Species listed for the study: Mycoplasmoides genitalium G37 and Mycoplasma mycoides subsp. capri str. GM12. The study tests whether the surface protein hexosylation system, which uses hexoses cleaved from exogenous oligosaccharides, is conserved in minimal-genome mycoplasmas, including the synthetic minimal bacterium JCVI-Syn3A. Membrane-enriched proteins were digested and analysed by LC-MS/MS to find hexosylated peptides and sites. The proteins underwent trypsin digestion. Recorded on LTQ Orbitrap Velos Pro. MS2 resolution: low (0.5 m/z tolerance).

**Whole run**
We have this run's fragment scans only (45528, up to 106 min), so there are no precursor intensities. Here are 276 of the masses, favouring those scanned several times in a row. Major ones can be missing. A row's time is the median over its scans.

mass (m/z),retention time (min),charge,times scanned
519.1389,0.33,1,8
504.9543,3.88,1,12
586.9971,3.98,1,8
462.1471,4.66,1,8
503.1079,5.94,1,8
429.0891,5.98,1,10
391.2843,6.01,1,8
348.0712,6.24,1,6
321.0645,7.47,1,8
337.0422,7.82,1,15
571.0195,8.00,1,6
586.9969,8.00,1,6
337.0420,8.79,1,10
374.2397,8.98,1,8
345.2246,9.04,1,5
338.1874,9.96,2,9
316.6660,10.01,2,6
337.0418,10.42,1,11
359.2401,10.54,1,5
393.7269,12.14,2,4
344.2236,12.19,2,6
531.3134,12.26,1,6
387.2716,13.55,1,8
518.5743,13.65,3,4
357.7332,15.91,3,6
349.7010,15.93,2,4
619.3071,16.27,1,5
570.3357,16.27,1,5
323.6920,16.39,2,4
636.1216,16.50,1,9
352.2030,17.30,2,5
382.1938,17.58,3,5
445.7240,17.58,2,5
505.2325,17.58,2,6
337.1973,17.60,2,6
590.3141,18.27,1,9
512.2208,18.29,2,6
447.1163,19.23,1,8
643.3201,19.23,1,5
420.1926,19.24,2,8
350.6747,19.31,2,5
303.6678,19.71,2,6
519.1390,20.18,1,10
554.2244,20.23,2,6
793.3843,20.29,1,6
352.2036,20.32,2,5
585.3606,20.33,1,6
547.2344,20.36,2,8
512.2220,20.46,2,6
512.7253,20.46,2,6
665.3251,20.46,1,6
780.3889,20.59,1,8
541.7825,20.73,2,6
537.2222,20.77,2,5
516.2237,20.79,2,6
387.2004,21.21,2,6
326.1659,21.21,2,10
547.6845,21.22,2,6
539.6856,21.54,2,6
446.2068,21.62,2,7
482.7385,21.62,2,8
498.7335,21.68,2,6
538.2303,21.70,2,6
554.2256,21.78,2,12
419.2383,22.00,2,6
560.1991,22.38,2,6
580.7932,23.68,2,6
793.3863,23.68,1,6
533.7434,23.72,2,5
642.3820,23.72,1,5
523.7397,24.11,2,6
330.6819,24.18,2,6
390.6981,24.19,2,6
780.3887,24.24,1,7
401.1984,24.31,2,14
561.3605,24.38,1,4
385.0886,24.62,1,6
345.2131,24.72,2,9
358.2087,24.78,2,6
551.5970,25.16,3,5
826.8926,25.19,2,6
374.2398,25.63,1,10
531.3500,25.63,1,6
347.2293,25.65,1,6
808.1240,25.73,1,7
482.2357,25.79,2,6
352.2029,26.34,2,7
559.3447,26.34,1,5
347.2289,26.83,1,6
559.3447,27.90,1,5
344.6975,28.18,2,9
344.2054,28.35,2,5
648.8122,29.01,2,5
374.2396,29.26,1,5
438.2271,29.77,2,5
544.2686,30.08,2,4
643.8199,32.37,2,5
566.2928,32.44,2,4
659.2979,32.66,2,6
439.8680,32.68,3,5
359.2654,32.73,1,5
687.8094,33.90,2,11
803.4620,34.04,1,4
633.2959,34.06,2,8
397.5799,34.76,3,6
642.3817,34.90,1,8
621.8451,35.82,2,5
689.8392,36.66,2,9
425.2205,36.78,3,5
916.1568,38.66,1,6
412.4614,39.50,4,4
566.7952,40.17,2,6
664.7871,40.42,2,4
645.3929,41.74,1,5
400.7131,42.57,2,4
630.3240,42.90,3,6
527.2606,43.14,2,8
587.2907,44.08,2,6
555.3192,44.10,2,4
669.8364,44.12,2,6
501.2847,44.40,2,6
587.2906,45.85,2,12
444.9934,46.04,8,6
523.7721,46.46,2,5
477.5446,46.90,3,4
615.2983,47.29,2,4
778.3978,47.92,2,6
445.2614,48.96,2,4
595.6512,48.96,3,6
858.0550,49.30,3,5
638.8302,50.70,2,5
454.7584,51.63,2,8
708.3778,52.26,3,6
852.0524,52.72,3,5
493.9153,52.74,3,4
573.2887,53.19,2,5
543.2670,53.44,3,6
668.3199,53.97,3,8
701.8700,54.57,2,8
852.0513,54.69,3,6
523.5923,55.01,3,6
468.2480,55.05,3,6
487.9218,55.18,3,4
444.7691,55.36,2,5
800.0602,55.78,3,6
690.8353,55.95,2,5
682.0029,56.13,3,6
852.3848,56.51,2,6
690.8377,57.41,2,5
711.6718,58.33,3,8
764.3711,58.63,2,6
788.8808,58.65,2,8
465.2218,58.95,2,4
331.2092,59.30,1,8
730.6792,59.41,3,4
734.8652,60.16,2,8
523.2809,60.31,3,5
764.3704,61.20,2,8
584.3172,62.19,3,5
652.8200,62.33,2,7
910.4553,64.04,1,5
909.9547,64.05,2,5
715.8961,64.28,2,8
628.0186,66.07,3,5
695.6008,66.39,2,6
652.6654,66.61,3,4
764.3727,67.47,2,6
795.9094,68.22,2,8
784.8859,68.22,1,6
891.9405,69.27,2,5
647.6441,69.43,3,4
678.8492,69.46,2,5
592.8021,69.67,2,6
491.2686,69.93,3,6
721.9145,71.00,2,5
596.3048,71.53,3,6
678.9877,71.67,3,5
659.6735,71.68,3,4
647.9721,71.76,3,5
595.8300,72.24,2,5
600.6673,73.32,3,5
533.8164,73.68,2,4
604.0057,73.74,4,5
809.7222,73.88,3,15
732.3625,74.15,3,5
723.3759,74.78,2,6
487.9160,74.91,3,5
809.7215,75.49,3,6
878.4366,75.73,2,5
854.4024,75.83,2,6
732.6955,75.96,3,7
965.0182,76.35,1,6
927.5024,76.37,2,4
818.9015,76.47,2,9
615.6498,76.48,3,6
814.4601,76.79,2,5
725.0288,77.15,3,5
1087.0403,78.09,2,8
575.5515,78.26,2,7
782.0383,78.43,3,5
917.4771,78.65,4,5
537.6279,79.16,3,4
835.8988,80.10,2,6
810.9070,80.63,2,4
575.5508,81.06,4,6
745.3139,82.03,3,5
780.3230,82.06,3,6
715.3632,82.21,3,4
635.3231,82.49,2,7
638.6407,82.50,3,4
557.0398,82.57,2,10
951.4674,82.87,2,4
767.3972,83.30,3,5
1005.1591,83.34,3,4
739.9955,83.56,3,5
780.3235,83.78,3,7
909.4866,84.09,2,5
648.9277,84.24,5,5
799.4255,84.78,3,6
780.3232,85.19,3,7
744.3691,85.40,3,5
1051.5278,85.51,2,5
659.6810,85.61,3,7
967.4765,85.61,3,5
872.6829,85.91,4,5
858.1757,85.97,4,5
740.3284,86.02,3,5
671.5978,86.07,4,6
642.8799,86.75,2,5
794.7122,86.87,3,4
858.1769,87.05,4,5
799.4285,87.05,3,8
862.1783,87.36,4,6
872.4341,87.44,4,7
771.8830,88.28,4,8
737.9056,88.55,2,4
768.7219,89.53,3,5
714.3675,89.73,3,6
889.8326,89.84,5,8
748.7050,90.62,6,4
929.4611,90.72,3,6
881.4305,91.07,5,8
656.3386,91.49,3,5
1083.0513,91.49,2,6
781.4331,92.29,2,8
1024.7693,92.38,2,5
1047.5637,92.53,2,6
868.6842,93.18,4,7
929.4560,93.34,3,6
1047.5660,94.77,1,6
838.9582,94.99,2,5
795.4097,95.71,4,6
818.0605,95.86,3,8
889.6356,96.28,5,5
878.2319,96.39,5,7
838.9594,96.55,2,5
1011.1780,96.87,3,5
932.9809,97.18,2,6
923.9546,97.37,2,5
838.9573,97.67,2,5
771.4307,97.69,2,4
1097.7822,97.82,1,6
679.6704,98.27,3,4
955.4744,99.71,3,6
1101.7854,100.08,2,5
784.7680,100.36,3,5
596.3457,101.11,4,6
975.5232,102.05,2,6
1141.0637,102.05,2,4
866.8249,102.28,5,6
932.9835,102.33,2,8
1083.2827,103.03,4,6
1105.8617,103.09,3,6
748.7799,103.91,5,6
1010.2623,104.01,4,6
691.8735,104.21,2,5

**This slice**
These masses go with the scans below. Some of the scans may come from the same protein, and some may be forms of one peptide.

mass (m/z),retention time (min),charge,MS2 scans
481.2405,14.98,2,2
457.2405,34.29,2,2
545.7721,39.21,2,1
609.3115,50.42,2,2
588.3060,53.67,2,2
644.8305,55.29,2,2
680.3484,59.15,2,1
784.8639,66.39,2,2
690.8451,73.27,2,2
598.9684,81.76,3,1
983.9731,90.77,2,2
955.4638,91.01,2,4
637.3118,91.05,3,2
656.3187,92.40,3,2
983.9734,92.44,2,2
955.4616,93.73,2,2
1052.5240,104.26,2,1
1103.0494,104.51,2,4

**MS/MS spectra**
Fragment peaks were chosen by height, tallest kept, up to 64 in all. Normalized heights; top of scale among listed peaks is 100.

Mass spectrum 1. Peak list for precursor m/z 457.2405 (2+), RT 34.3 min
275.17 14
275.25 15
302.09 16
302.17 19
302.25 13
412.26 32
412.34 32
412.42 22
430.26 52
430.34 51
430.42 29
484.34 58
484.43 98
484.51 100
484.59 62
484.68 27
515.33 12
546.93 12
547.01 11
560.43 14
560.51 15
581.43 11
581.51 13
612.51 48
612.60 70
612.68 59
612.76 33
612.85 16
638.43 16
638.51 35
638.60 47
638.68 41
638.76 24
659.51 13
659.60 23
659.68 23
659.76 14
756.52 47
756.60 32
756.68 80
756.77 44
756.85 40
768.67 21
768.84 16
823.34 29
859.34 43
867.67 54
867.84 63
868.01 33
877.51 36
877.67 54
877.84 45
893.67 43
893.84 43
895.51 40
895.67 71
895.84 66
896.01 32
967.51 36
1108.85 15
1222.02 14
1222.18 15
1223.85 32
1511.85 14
Identified fragments: no ion series assigned
Candidates, best first: unassigned

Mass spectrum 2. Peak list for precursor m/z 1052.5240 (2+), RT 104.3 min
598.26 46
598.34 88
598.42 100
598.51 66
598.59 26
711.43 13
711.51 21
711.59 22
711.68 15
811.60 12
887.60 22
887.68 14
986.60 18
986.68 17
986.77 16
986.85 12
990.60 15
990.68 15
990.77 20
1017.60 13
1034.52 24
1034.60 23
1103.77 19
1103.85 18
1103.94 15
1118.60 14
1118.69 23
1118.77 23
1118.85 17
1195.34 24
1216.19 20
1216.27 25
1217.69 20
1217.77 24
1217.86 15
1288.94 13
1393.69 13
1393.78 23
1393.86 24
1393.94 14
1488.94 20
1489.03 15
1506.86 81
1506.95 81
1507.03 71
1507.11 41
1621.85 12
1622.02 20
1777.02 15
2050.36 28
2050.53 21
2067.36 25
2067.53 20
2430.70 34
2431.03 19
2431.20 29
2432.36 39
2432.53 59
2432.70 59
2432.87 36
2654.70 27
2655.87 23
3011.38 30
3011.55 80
Identified fragments: y6 at 711.59, y9 at 1118.69, y10 at 1217.77, y11 at 1288.94, y13 at 1506.95, b9 at 887.60, b10 at 986.60, b13 at 1393.86, y5 or b6 at 598.26, b14-18 or y13-18 at 1488.94
Candidates, best first:
1) GAINELM[Oxidation]AAVDEYIPTPQR: 50%
2) none of these: 50%
Protein: Elongation factor Tu (tuf, Q6MU81, Mycoplasma mycoides), if the peptide is right

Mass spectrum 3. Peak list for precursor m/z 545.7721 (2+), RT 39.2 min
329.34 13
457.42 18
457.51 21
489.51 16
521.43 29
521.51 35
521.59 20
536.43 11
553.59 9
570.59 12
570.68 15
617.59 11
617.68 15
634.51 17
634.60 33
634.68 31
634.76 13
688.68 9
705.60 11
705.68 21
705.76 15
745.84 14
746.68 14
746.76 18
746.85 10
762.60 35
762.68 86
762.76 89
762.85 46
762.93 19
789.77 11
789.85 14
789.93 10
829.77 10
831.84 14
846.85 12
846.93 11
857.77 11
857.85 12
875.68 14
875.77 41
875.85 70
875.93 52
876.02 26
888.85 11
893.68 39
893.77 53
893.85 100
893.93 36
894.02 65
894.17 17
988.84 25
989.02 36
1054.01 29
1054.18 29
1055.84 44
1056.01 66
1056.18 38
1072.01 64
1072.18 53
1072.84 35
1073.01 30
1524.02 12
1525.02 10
Identified fragments: y5 at 521.51, y6 at 634.60, y7 at 705.68, y8 at 762.76, y9 at 875.85, b4 at 329.34, b6 at 457.51, b7 at 570.68, b10 at 857.77, y6-17 at 617.59, y7-17 at 688.68
Candidates, best first:
1) GSALGALN[Deamidated]GDSK: 60%
2) none of these: 40%
Protein: Elongation factor Tu (tuf, Q6MU81, Mycoplasma mycoides), if the peptide is right

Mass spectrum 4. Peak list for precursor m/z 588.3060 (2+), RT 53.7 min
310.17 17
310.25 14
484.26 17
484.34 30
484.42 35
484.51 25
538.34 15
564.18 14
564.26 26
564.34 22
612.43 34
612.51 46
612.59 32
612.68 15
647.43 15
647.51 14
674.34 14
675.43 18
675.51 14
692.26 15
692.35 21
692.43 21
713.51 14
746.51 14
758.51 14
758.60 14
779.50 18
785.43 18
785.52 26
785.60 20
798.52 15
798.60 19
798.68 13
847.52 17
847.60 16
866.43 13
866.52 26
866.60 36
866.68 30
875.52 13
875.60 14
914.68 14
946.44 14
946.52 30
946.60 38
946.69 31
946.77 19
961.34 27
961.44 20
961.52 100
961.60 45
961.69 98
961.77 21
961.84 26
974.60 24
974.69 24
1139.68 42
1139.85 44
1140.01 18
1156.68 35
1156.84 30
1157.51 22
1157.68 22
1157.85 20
Identified fragments: y2 at 310.17, y4 at 538.34, y5 at 675.43, y6 at 746.51, y7 at 847.52, y8 at 961.52, b8 at 866.60
Candidates, best first:
1) TINTAHVEYK: 75%
2) none of these: 25%
Protein: Elongation factor Tu (tuf, Q6MU81, Mycoplasma mycoides), if the peptide is right

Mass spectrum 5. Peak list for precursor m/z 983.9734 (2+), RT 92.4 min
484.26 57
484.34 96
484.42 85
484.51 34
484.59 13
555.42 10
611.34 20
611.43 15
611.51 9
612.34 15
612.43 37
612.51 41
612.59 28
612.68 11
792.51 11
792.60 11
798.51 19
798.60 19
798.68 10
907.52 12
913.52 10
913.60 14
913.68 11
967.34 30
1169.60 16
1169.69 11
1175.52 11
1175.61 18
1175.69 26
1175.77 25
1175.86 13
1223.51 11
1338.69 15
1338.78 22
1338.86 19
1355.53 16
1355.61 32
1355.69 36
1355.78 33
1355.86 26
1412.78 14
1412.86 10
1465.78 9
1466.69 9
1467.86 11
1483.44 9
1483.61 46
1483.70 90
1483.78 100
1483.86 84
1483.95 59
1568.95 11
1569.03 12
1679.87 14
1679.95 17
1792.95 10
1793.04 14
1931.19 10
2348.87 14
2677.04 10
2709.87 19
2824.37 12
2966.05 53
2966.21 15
Identified fragments: y4 at 484.34, y5 at 555.42, y6 at 612.51, y8 at 798.60, y9 at 913.60, y11 at 1175.69, y12 at 1338.78, y13 at 1467.86, y14 at 1569.03, b6 at 792.51, b7 at 907.52, b9 at 1169.60, b11 at 1355.69, b12 at 1412.78, b13 at 1483.78, b15 at 1679.95, b16 at 1793.04, b5-18 at 611.34, b13-18 at 1465.78, b13-18+i at 1466.69
Candidates, best first:
1) [Carbamidomethyl]-DLLTEYDFDGEGAPVIR: 70%
2) none of these: 30%
Protein: Elongation factor Tu (tuf, Q6MU81, Mycoplasma mycoides), if the peptide is right

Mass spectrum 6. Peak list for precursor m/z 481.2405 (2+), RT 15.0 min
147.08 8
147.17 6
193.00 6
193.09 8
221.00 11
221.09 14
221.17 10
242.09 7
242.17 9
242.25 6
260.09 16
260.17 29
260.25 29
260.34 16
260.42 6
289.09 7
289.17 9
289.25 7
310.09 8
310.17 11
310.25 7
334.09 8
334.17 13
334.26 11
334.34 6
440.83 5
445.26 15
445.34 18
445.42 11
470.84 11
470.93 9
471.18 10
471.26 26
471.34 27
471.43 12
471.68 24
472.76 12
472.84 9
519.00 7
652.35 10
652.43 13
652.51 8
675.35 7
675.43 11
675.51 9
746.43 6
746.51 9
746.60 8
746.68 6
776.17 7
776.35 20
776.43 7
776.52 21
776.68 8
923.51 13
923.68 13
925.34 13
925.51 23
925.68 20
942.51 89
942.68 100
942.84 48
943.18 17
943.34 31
Identified fragments: y1 at 147.08, y2 at 310.17, y5 at 675.43, y6 at 746.51, b6 at 652.43
Candidates, best first:
1) NTAHVEYK: 45%
2) none of these: 55%
Protein: Elongation factor Tu (tuf, Q6MU81, Mycoplasma mycoides), if the peptide is right

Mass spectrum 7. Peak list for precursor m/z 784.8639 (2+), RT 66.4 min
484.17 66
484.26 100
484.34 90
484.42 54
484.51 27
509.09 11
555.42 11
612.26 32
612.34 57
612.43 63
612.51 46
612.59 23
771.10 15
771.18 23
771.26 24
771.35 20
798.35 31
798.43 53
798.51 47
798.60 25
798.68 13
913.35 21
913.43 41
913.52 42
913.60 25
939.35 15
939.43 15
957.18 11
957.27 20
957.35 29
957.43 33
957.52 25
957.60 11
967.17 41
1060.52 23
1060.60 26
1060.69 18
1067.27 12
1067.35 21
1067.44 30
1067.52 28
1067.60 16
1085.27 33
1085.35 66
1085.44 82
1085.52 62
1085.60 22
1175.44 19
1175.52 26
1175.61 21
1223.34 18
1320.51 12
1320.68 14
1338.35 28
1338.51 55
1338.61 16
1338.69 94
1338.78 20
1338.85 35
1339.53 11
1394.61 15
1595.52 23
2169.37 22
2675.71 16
Identified fragments: y4 at 484.26, y5 at 555.42, y6 at 612.43, y8 at 798.43, y9 at 913.52, y10 at 1060.60, y11 at 1175.52, y12 at 1338.69, b4 at 509.09, b6 at 771.26, b8 at 957.43, b10 at 1085.44, b13 at 1394.61, y12-18 at 1320.68, b8-18 at 939.43, b10-18 at 1067.44
Candidates, best first:
1) TEYDFDGEGAPVIR: 99%
Protein: Elongation factor Tu (tuf, Q6MU81, Mycoplasma mycoides)

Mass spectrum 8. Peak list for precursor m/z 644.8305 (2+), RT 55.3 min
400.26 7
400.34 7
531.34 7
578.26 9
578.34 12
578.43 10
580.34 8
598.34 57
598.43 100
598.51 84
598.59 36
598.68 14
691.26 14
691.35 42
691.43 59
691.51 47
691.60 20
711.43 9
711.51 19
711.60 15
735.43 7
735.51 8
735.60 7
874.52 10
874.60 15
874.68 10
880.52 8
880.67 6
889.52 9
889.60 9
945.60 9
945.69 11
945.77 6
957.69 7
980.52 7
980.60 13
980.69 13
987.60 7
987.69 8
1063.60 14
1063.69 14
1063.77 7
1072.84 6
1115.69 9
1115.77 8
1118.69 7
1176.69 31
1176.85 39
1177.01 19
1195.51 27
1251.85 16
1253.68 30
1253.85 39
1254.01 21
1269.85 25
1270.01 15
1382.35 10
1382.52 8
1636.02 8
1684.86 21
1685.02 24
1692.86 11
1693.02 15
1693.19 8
Identified fragments: y3 at 400.34, y5 at 598.43, y6 at 711.51, y7 at 874.60, y9 at 1118.69, b5 at 578.34, b6 at 691.43, b8 at 889.52, y5-18 at 580.34
Candidates, best first:
1) AVDEYIPTPQR: 80%
2) none of these: 20%
Protein: Elongation factor Tu (tuf, Q6MU81, Mycoplasma mycoides), if the peptide is right

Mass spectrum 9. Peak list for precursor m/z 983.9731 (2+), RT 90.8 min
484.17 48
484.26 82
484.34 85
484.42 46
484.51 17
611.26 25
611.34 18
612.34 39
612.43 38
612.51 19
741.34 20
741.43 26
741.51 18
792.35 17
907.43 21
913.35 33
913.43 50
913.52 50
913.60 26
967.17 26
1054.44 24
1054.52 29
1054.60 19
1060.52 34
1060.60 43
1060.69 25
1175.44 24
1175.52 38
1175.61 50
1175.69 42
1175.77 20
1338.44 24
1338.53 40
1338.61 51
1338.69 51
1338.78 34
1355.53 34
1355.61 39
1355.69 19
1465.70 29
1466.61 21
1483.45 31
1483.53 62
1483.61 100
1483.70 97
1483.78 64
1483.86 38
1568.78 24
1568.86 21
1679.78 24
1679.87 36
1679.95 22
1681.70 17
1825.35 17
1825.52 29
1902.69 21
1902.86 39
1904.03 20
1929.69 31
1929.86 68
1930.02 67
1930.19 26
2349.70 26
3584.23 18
Against scan 7, the neutral mass is about 398.22 Da heavier. Recurring here: scan 7's y4, y6, y9, y10, y11 and y12. Moved by the same mass: that scan's b4 to 907.43 (b7 here), b8 to 1355.61 (b11 here), b10 to 1483.61 (b13 here).
Identified fragments: y4 at 484.34, y6 at 612.34, y7 at 741.43, y9 at 913.43, y10 at 1060.60, y11 at 1175.61, y12 at 1338.69, y14 at 1568.78, y15 at 1681.70, b6 at 792.35, b7 at 907.43, b8 at 1054.52, b11 at 1355.61, b13 at 1483.61, b15 at 1679.87, b5-18 at 611.26, b13-18 at 1465.70, b13-18+i at 1466.61
Candidates, best first:
1) [Carbamidomethyl]-DLLTEYDFDGEGAPVIR: 60%
2) D[Carbamidomethyl]LLTEYDFDGEGAPVIR: 10%
3) none of these: 30%
The site of the modification is ambiguous.
Protein: Elongation factor Tu (tuf, Q6MU81, Mycoplasma mycoides), if the peptide is right

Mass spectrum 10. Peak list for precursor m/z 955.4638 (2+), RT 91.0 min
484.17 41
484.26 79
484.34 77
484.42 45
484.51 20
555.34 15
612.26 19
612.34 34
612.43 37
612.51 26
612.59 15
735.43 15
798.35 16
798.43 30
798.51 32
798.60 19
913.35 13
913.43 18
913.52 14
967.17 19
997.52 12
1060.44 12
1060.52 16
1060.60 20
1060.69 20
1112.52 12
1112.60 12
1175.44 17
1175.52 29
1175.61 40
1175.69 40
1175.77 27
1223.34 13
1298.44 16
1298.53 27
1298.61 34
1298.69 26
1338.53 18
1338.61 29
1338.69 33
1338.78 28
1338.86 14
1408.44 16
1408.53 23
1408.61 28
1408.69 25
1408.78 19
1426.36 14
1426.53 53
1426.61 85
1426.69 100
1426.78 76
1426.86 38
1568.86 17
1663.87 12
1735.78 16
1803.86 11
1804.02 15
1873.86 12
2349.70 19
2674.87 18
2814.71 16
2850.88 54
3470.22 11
Relative to scan 7, the neutral mass is about 341.20 Da heavier. The peaks in common include that scan's y4, y5, y6, y8, y9, y10, y11 and y12. Shifted by that mass: scan 7's b6 to 1112.52 (b9 here), b8 to 1298.61 (b11 here), b10 to 1426.69 (b13 here), b13 to 1735.78 (b16 here).
Identified fragments: y4 at 484.26, y5 at 555.34, y6 at 612.43, y8 at 798.51, y9 at 913.43, y10 at 1060.69, y11 at 1175.69, y12 at 1338.69, y14 at 1568.86, b6 at 735.43, b8 at 997.52, b9 at 1112.52, b11 at 1298.61, b13 at 1426.69, b16 at 1735.78, y15-18 at 1663.87, b13-18 at 1408.61
Candidates, best first:
1) DLLTEYDFDGEGAPVIR: 99%
Protein: Elongation factor Tu (tuf, Q6MU81, Mycoplasma mycoides)

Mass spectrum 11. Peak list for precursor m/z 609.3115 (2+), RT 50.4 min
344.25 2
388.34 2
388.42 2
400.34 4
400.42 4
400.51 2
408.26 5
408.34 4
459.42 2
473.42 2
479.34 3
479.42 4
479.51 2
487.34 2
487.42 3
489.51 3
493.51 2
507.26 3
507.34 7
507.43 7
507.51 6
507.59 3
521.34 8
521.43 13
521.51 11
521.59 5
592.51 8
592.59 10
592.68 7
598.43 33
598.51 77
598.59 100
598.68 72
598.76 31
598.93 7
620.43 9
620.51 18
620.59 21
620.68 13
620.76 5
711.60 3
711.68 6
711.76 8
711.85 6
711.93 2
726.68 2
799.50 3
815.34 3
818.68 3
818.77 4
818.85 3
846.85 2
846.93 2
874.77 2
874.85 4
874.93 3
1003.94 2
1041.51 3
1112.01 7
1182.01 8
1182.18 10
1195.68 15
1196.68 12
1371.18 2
Identified fragments: y3 at 400.42, y5 at 598.59, y6 at 711.76, y7 at 874.85, b3 at 344.25, b4 at 507.43, b5 at 620.59, b7 at 818.77, b4-18 at 489.51, a4 at 479.42, a5 at 592.59
Candidates, best first:
1) VDEYIPTPQR: 40%
2) none of these: 60%
Protein: Elongation factor Tu (tuf, Q6MU81, Mycoplasma mycoides), if the peptide is right

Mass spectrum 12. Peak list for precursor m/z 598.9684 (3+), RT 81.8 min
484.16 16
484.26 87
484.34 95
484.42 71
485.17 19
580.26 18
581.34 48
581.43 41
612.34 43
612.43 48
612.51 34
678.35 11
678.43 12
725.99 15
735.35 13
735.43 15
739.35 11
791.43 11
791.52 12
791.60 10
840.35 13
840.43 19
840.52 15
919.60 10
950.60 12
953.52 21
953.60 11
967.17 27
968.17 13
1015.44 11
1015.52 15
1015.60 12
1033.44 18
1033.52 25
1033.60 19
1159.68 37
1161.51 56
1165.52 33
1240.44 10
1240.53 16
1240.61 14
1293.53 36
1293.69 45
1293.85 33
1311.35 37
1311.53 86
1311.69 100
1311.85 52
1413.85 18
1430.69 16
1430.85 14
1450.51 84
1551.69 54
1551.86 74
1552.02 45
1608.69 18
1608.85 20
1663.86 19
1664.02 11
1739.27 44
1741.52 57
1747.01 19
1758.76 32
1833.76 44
Identified fragments: y4 at 484.34, y6 at 612.43, b6 at 735.43, b11 at 1240.53, b12 at 1311.69, y15-18 at 1663.86
Candidates, best first:
1) LLTEYDFDGEGAPVIR: 50%
2) none of these: 50%
Protein: Elongation factor Tu (tuf, Q6MU81, Mycoplasma mycoides), if the peptide is right

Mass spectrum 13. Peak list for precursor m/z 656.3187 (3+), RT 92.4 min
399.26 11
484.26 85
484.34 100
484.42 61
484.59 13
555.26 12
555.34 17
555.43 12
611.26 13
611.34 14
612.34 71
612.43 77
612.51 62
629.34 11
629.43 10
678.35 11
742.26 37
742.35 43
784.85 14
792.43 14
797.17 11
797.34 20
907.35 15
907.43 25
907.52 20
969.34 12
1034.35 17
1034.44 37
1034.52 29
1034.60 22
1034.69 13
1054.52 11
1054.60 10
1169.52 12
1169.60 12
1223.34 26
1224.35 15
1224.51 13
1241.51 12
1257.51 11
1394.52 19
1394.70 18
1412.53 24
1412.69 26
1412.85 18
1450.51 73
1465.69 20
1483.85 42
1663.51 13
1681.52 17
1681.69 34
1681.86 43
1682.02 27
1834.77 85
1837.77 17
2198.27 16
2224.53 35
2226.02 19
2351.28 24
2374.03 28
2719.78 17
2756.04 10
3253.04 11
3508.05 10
Against scan 10, the neutral mass is about 57.02 Da heavier. Shared peaks include that scan's y4, y5 and y6. Shifted by that mass: scan 10's b6 to 792.43, b8 to 1054.52, b9 to 1169.60, b13 to 1483.85.
Identified fragments: y4 at 484.34, y5 at 555.34, y6 at 612.43, y14^2 at 784.85, y15 at 1681.86, b3 at 399.26, b5 at 629.34, b6 at 792.43, b7 at 907.43, b8 at 1054.52, b9 at 1169.60, b11^2 at 678.35, b12 at 1412.69, b13 at 1483.85, b13^2 at 742.35, b5-18 at 611.34, b12-18 at 1394.52, b13-18 at 1465.69
Candidates, best first:
1) [Carbamidomethyl]-DLLTEYDFDGEGAPVIR: 70%
2) none of these: 30%
Protein: Elongation factor Tu (tuf, Q6MU81, Mycoplasma mycoides), if the peptide is right

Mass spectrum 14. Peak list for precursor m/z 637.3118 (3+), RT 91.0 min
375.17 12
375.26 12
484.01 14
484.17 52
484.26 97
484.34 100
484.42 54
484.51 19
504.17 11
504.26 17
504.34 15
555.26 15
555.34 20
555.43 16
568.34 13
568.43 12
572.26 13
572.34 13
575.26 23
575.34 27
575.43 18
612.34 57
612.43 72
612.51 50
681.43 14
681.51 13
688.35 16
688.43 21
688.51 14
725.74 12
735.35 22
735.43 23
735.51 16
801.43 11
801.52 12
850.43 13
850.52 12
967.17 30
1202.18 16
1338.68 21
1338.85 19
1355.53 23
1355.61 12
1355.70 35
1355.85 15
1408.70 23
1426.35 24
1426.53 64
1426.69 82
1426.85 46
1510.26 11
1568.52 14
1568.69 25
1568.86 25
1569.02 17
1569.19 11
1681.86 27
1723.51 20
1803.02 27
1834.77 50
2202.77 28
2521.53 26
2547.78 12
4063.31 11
The same neutral mass as scan 10, in a different charge state and at about the same time. Recurring here: that scan's b6, b13, y4, y5, y6, y12 and y14.
Identified fragments: y4 at 484.34, y5 at 555.34, y6 at 612.43, y12 at 1338.68, y14 at 1568.69, y15 at 1681.86, b5 at 572.34, b6 at 735.43, b7 at 850.43, b12 at 1355.70, b13 at 1426.69, b13-18 at 1408.70, y13-18^2 or y13-17^2 at 725.74
Candidates, best first:
1) DLLTEYDFDGEGAPVIR: 99%
Protein: Elongation factor Tu (tuf, Q6MU81, Mycoplasma mycoides)

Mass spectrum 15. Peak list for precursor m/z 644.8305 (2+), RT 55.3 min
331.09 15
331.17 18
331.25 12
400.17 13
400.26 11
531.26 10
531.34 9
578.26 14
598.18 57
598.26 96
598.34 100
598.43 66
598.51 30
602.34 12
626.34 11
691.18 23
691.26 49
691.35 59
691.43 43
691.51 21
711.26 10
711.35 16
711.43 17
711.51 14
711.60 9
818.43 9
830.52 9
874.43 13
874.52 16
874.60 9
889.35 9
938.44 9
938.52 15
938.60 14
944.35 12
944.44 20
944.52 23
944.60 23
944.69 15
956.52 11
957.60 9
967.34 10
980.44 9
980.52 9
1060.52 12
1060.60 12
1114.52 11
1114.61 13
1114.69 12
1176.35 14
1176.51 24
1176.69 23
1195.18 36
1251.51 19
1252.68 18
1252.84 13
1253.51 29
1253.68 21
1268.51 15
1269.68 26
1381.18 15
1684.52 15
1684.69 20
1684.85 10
Identified fragments: y3 at 400.17, y5 at 598.34, y6 at 711.43, y7 at 874.52, b5 at 578.26, b6 at 691.35, b8 at 889.35, b10 at 1114.61
Candidates, best first:
1) AVDEYIPTPQR: 80%
2) none of these: 20%
Protein: Elongation factor Tu (tuf, Q6MU81, Mycoplasma mycoides), if the peptide is right

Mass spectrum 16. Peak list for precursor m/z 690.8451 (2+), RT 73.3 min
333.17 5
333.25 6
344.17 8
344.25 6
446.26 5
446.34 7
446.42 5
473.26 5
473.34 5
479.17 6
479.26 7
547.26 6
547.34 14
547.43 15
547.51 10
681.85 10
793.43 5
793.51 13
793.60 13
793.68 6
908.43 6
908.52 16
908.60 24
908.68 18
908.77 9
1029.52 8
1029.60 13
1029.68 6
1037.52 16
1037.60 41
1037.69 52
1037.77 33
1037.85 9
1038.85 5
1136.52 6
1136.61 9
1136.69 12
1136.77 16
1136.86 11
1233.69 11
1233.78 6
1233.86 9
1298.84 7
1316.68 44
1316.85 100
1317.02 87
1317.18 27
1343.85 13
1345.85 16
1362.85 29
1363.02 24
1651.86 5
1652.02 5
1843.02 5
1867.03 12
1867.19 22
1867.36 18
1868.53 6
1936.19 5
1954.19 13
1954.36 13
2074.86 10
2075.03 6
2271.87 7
Identified fragments: y3 at 333.25, y4 at 446.34, y5 at 547.43, y7 at 793.60, y8 at 908.60, y9 at 1037.69, y10 at 1136.77, y11 at 1233.69, b3 at 344.17, b4 at 473.26, parent-18^2 at 681.85
Candidates, best first:
1) M[Oxidation]PVEDVFTITGR: 90%
Protein: Elongation factor Tu (tuf, Q6MU81, Mycoplasma mycoides)

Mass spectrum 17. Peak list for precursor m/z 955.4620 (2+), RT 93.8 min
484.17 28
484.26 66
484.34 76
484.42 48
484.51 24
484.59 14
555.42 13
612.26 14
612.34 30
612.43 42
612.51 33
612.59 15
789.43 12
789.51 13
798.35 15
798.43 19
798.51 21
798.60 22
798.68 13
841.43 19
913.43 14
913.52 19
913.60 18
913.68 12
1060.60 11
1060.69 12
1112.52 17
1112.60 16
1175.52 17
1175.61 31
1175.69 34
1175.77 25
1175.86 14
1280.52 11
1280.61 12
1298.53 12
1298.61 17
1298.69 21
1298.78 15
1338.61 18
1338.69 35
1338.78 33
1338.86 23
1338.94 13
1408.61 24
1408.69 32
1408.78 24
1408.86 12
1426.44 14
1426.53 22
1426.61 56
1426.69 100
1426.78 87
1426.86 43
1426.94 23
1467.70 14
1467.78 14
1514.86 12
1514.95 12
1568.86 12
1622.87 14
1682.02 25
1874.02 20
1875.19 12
The same precursor as scan 10, but 3 min later. The peaks in common include that scan's y5, y6, y8, y9, y10, y11, y12 and y14.
Identified fragments: y4 at 484.34, y5 at 555.42, y6 at 612.43, y8 at 798.60, y9 at 913.52, y10 at 1060.69, y11 at 1175.69, y12 at 1338.69, y13 at 1467.70, y14 at 1568.86, y15 at 1682.02, y15^2 at 841.43, b9 at 1112.52, b11 at 1298.69, b13 at 1426.69, b15 at 1622.87, b11-18 at 1280.61, b13-18 at 1408.69
Candidates, best first:
1) DLLTEYDFDGEGAPVIR: 99%
Protein: Elongation factor Tu (tuf, Q6MU81, Mycoplasma mycoides)

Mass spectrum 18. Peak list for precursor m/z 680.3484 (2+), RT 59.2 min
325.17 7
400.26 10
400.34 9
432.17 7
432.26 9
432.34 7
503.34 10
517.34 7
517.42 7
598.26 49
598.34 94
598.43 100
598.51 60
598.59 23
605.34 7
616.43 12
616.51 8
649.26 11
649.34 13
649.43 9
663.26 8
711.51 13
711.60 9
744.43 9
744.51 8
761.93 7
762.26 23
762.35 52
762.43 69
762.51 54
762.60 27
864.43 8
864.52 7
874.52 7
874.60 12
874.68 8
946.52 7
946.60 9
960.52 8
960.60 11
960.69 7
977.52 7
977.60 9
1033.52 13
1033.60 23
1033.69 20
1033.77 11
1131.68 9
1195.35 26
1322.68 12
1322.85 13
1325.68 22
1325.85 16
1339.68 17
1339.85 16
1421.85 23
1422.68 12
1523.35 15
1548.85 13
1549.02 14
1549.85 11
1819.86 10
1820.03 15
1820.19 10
Identified fragments: y3 at 400.26, y5 at 598.43, y6 at 711.51, y7 at 874.60, b6 at 649.34, b7 at 762.43, b9 at 960.60, b7-18 at 744.43
Candidates, best first:
1) AAVDEYIPTPQR: 70%
2) none of these: 30%
Protein: Elongation factor Tu (tuf, Q6MU81, Mycoplasma mycoides), if the peptide is right

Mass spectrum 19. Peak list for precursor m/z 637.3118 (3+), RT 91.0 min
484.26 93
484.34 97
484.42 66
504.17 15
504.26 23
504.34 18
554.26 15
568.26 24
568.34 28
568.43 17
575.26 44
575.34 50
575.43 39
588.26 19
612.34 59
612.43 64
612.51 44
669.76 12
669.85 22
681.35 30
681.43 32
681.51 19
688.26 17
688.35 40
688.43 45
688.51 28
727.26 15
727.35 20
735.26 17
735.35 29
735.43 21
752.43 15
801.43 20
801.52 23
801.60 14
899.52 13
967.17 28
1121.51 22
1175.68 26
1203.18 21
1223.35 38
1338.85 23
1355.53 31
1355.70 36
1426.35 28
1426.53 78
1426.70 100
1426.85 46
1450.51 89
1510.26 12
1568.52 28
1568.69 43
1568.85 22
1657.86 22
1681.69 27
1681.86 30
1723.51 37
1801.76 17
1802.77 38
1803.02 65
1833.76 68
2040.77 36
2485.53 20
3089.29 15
The same precursor as scan 14 and at about the same time. Recurring here: scan 14's b6, b12, b13, y4, y6, y12, y14 and y15.
Identified fragments: y4 at 484.34, y6 at 612.43, y11 at 1175.68, y11^2 at 588.26, y12 at 1338.85, y12^2 at 669.85, y14 at 1568.69, y15 at 1681.86, b6 at 735.35, b12 at 1355.70, b13 at 1426.70, b5-18 at 554.26
Candidates, best first:
1) DLLTEYDFDGEGAPVIR: 90%
Protein: Elongation factor Tu (tuf, Q6MU81, Mycoplasma mycoides)

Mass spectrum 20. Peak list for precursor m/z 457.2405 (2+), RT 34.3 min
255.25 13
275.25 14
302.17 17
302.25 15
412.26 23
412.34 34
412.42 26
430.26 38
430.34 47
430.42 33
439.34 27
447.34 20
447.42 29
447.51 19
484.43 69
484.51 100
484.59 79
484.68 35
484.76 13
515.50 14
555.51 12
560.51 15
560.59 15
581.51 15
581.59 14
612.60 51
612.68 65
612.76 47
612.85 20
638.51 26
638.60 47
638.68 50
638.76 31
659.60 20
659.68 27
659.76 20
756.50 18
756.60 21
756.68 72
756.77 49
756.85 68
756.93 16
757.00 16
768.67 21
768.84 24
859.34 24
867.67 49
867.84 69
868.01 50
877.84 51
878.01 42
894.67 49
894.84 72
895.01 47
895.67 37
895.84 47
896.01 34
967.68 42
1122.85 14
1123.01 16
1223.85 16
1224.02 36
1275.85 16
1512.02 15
Relative to scan 7, this peptide measures about 655.25 Da lighter. Shared peaks include that scan's y4, y5 and y6. Moved by the same mass: that scan's b8 to 302.17 (b3 here), b10 to 430.34 (b5 here).
Identified fragments: y4 at 484.51, y5 at 555.51, y6 at 612.68, b3 at 302.17, b5 at 430.34, b5-18 at 412.34
Candidates, best first:
1) DGEGAPVIR: 55%
2) none of these: 45%
Protein: Elongation factor Tu (tuf, Q6MU81, Mycoplasma mycoides), if the peptide is right

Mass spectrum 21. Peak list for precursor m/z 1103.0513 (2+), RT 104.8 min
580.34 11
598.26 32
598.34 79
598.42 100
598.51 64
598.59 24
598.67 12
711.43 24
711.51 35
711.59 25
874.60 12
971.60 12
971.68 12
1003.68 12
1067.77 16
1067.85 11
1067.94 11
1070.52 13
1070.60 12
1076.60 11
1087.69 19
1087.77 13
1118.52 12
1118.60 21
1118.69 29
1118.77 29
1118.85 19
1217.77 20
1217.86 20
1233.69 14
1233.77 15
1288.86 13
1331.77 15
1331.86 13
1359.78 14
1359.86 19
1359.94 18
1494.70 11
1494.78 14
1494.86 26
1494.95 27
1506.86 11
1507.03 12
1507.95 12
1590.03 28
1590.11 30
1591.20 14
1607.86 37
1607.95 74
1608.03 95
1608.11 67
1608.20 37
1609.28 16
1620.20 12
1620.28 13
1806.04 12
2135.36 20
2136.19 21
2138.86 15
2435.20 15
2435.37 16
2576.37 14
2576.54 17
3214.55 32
Identified fragments: y5 at 598.42, y6 at 711.51, y7 at 874.60, y8 at 1003.68, y9 at 1118.77, y10 at 1217.86, y11 at 1288.86, y12 at 1359.86, y13 at 1507.03, y14 at 1620.20, b11 at 1087.69, b13 at 1331.77, b14 at 1494.95, b15 at 1608.03, b17 at 1806.04, y5-18 at 580.34, b10-17 at 971.68, b11-17 at 1070.60, b15-18 at 1590.11, y13+i at 1507.95, b15-18+i at 1591.20
Candidates, best first:
1) TGAINELM[Oxidation]AAVDEYIPTPQR: 99%
Protein: Elongation factor Tu (tuf, Q6MU81, Mycoplasma mycoides)

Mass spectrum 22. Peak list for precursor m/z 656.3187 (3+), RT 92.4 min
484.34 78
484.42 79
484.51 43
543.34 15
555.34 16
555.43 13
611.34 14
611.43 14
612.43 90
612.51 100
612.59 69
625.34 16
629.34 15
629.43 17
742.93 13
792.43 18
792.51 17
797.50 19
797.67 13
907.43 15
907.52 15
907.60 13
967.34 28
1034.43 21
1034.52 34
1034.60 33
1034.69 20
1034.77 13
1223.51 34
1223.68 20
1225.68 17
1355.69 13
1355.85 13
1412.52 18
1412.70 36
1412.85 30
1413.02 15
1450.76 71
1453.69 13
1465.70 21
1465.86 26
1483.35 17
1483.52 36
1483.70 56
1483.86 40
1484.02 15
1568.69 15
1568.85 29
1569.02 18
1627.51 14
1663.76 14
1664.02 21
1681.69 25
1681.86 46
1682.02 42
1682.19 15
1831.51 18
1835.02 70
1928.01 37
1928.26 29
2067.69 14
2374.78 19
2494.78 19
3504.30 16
Compared with scan 14, the neutral mass is about 57.02 Da heavier. The peaks in common include that scan's y4, y5, y6, y14 and y15. Moved by the same mass: that scan's b5 to 629.43, b6 to 792.43, b7 to 907.52, b12 to 1412.70, b13 to 1483.70.
Identified fragments: y4 at 484.42, y5 at 555.34, y6 at 612.51, y14 at 1568.85, y15 at 1681.86, b5 at 629.43, b6 at 792.43, b7 at 907.52, b11 at 1355.85, b12 at 1412.70, b13 at 1483.70, y13-17 at 1450.76, b5-18 at 611.43, b13-18 at 1465.86
Candidates, best first:
1) [Carbamidomethyl]-DLLTEYDFDGEGAPVIR: 70%
2) none of these: 30%
Protein: Elongation factor Tu (tuf, Q6MU81, Mycoplasma mycoides), if the peptide is right

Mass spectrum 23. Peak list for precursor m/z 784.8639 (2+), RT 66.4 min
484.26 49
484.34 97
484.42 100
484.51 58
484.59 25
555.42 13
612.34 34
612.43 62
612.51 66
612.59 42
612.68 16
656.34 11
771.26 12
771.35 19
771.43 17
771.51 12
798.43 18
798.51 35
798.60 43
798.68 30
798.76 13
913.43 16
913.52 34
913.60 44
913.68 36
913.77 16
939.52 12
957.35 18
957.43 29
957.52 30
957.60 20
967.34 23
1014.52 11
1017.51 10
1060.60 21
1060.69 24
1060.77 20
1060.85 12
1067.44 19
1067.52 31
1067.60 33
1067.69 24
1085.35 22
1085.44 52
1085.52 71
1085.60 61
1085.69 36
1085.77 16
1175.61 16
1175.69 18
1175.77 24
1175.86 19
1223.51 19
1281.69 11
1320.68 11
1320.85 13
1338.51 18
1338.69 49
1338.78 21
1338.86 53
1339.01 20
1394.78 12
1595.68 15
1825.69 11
The same precursor as scan 7 and at about the same time. Shared peaks include scan 7's y4, y5, y6, y8, y9, y10, y11 and y12.
Identified fragments: y4 at 484.42, y5 at 555.42, y6 at 612.51, y8 at 798.60, y9 at 913.60, y10 at 1060.69, y11 at 1175.77, y12 at 1338.86, b5 at 656.34, b6 at 771.35, b8 at 957.52, b9 at 1014.52, b10 at 1085.52, b12 at 1281.69, b13 at 1394.78, y12-18 at 1320.68, b8-18 at 939.52, b10-18 at 1067.60
Candidates, best first:
1) TEYDFDGEGAPVIR: 99%
Protein: Elongation factor Tu (tuf, Q6MU81, Mycoplasma mycoides)

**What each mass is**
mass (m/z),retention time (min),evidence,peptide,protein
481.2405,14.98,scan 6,NTAHVEYK (only a guess),"tuf, if the peptide is right"
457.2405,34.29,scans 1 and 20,DGEGAPVIR (uncertain),"tuf, if the peptide is right"
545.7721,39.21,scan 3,GSALGALN[Deamidated]GDSK (uncertain),"tuf, if the peptide is right"
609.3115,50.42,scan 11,VDEYIPTPQR (only a guess),"tuf, if the peptide is right"
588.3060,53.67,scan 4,TINTAHVEYK (uncertain),"tuf, if the peptide is right"
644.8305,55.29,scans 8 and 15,AVDEYIPTPQR (uncertain),"tuf, if the peptide is right"
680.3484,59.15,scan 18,AAVDEYIPTPQR (uncertain),"tuf, if the peptide is right"
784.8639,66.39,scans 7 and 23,TEYDFDGEGAPVIR,tuf
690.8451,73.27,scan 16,M[Oxidation]PVEDVFTITGR,tuf
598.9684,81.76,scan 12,LLTEYDFDGEGAPVIR (only a guess),"tuf, if the peptide is right"
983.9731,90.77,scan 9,[Carbamidomethyl]-DLLTEYDFDGEGAPVIR (uncertain),"tuf, if the peptide is right"
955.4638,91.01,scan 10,DLLTEYDFDGEGAPVIR,tuf
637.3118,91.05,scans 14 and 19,DLLTEYDFDGEGAPVIR,tuf
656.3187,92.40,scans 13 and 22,[Carbamidomethyl]-DLLTEYDFDGEGAPVIR (uncertain),"tuf, if the peptide is right"
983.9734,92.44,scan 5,[Carbamidomethyl]-DLLTEYDFDGEGAPVIR (uncertain),"tuf, if the peptide is right"
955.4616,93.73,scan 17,DLLTEYDFDGEGAPVIR,tuf
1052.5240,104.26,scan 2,GAINELM[Oxidation]AAVDEYIPTPQR (uncertain),"tuf, if the peptide is right"
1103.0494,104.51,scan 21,TGAINELM[Oxidation]AAVDEYIPTPQR,tuf

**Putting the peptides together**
- Scans 7, 10, 14, 16, 17, 19, 21 and 23: 4 peptides of Elongation factor Tu (tuf, Q6MU81, Mycoplasma mycoides). These scans cover residues 156-172, 186-205 and 213-224 of its 395 residues. Scans 2, 3, 4, 5, 6, 8, 9, 11, 12, 13, 15, 18, 20 and 22 may belong here too.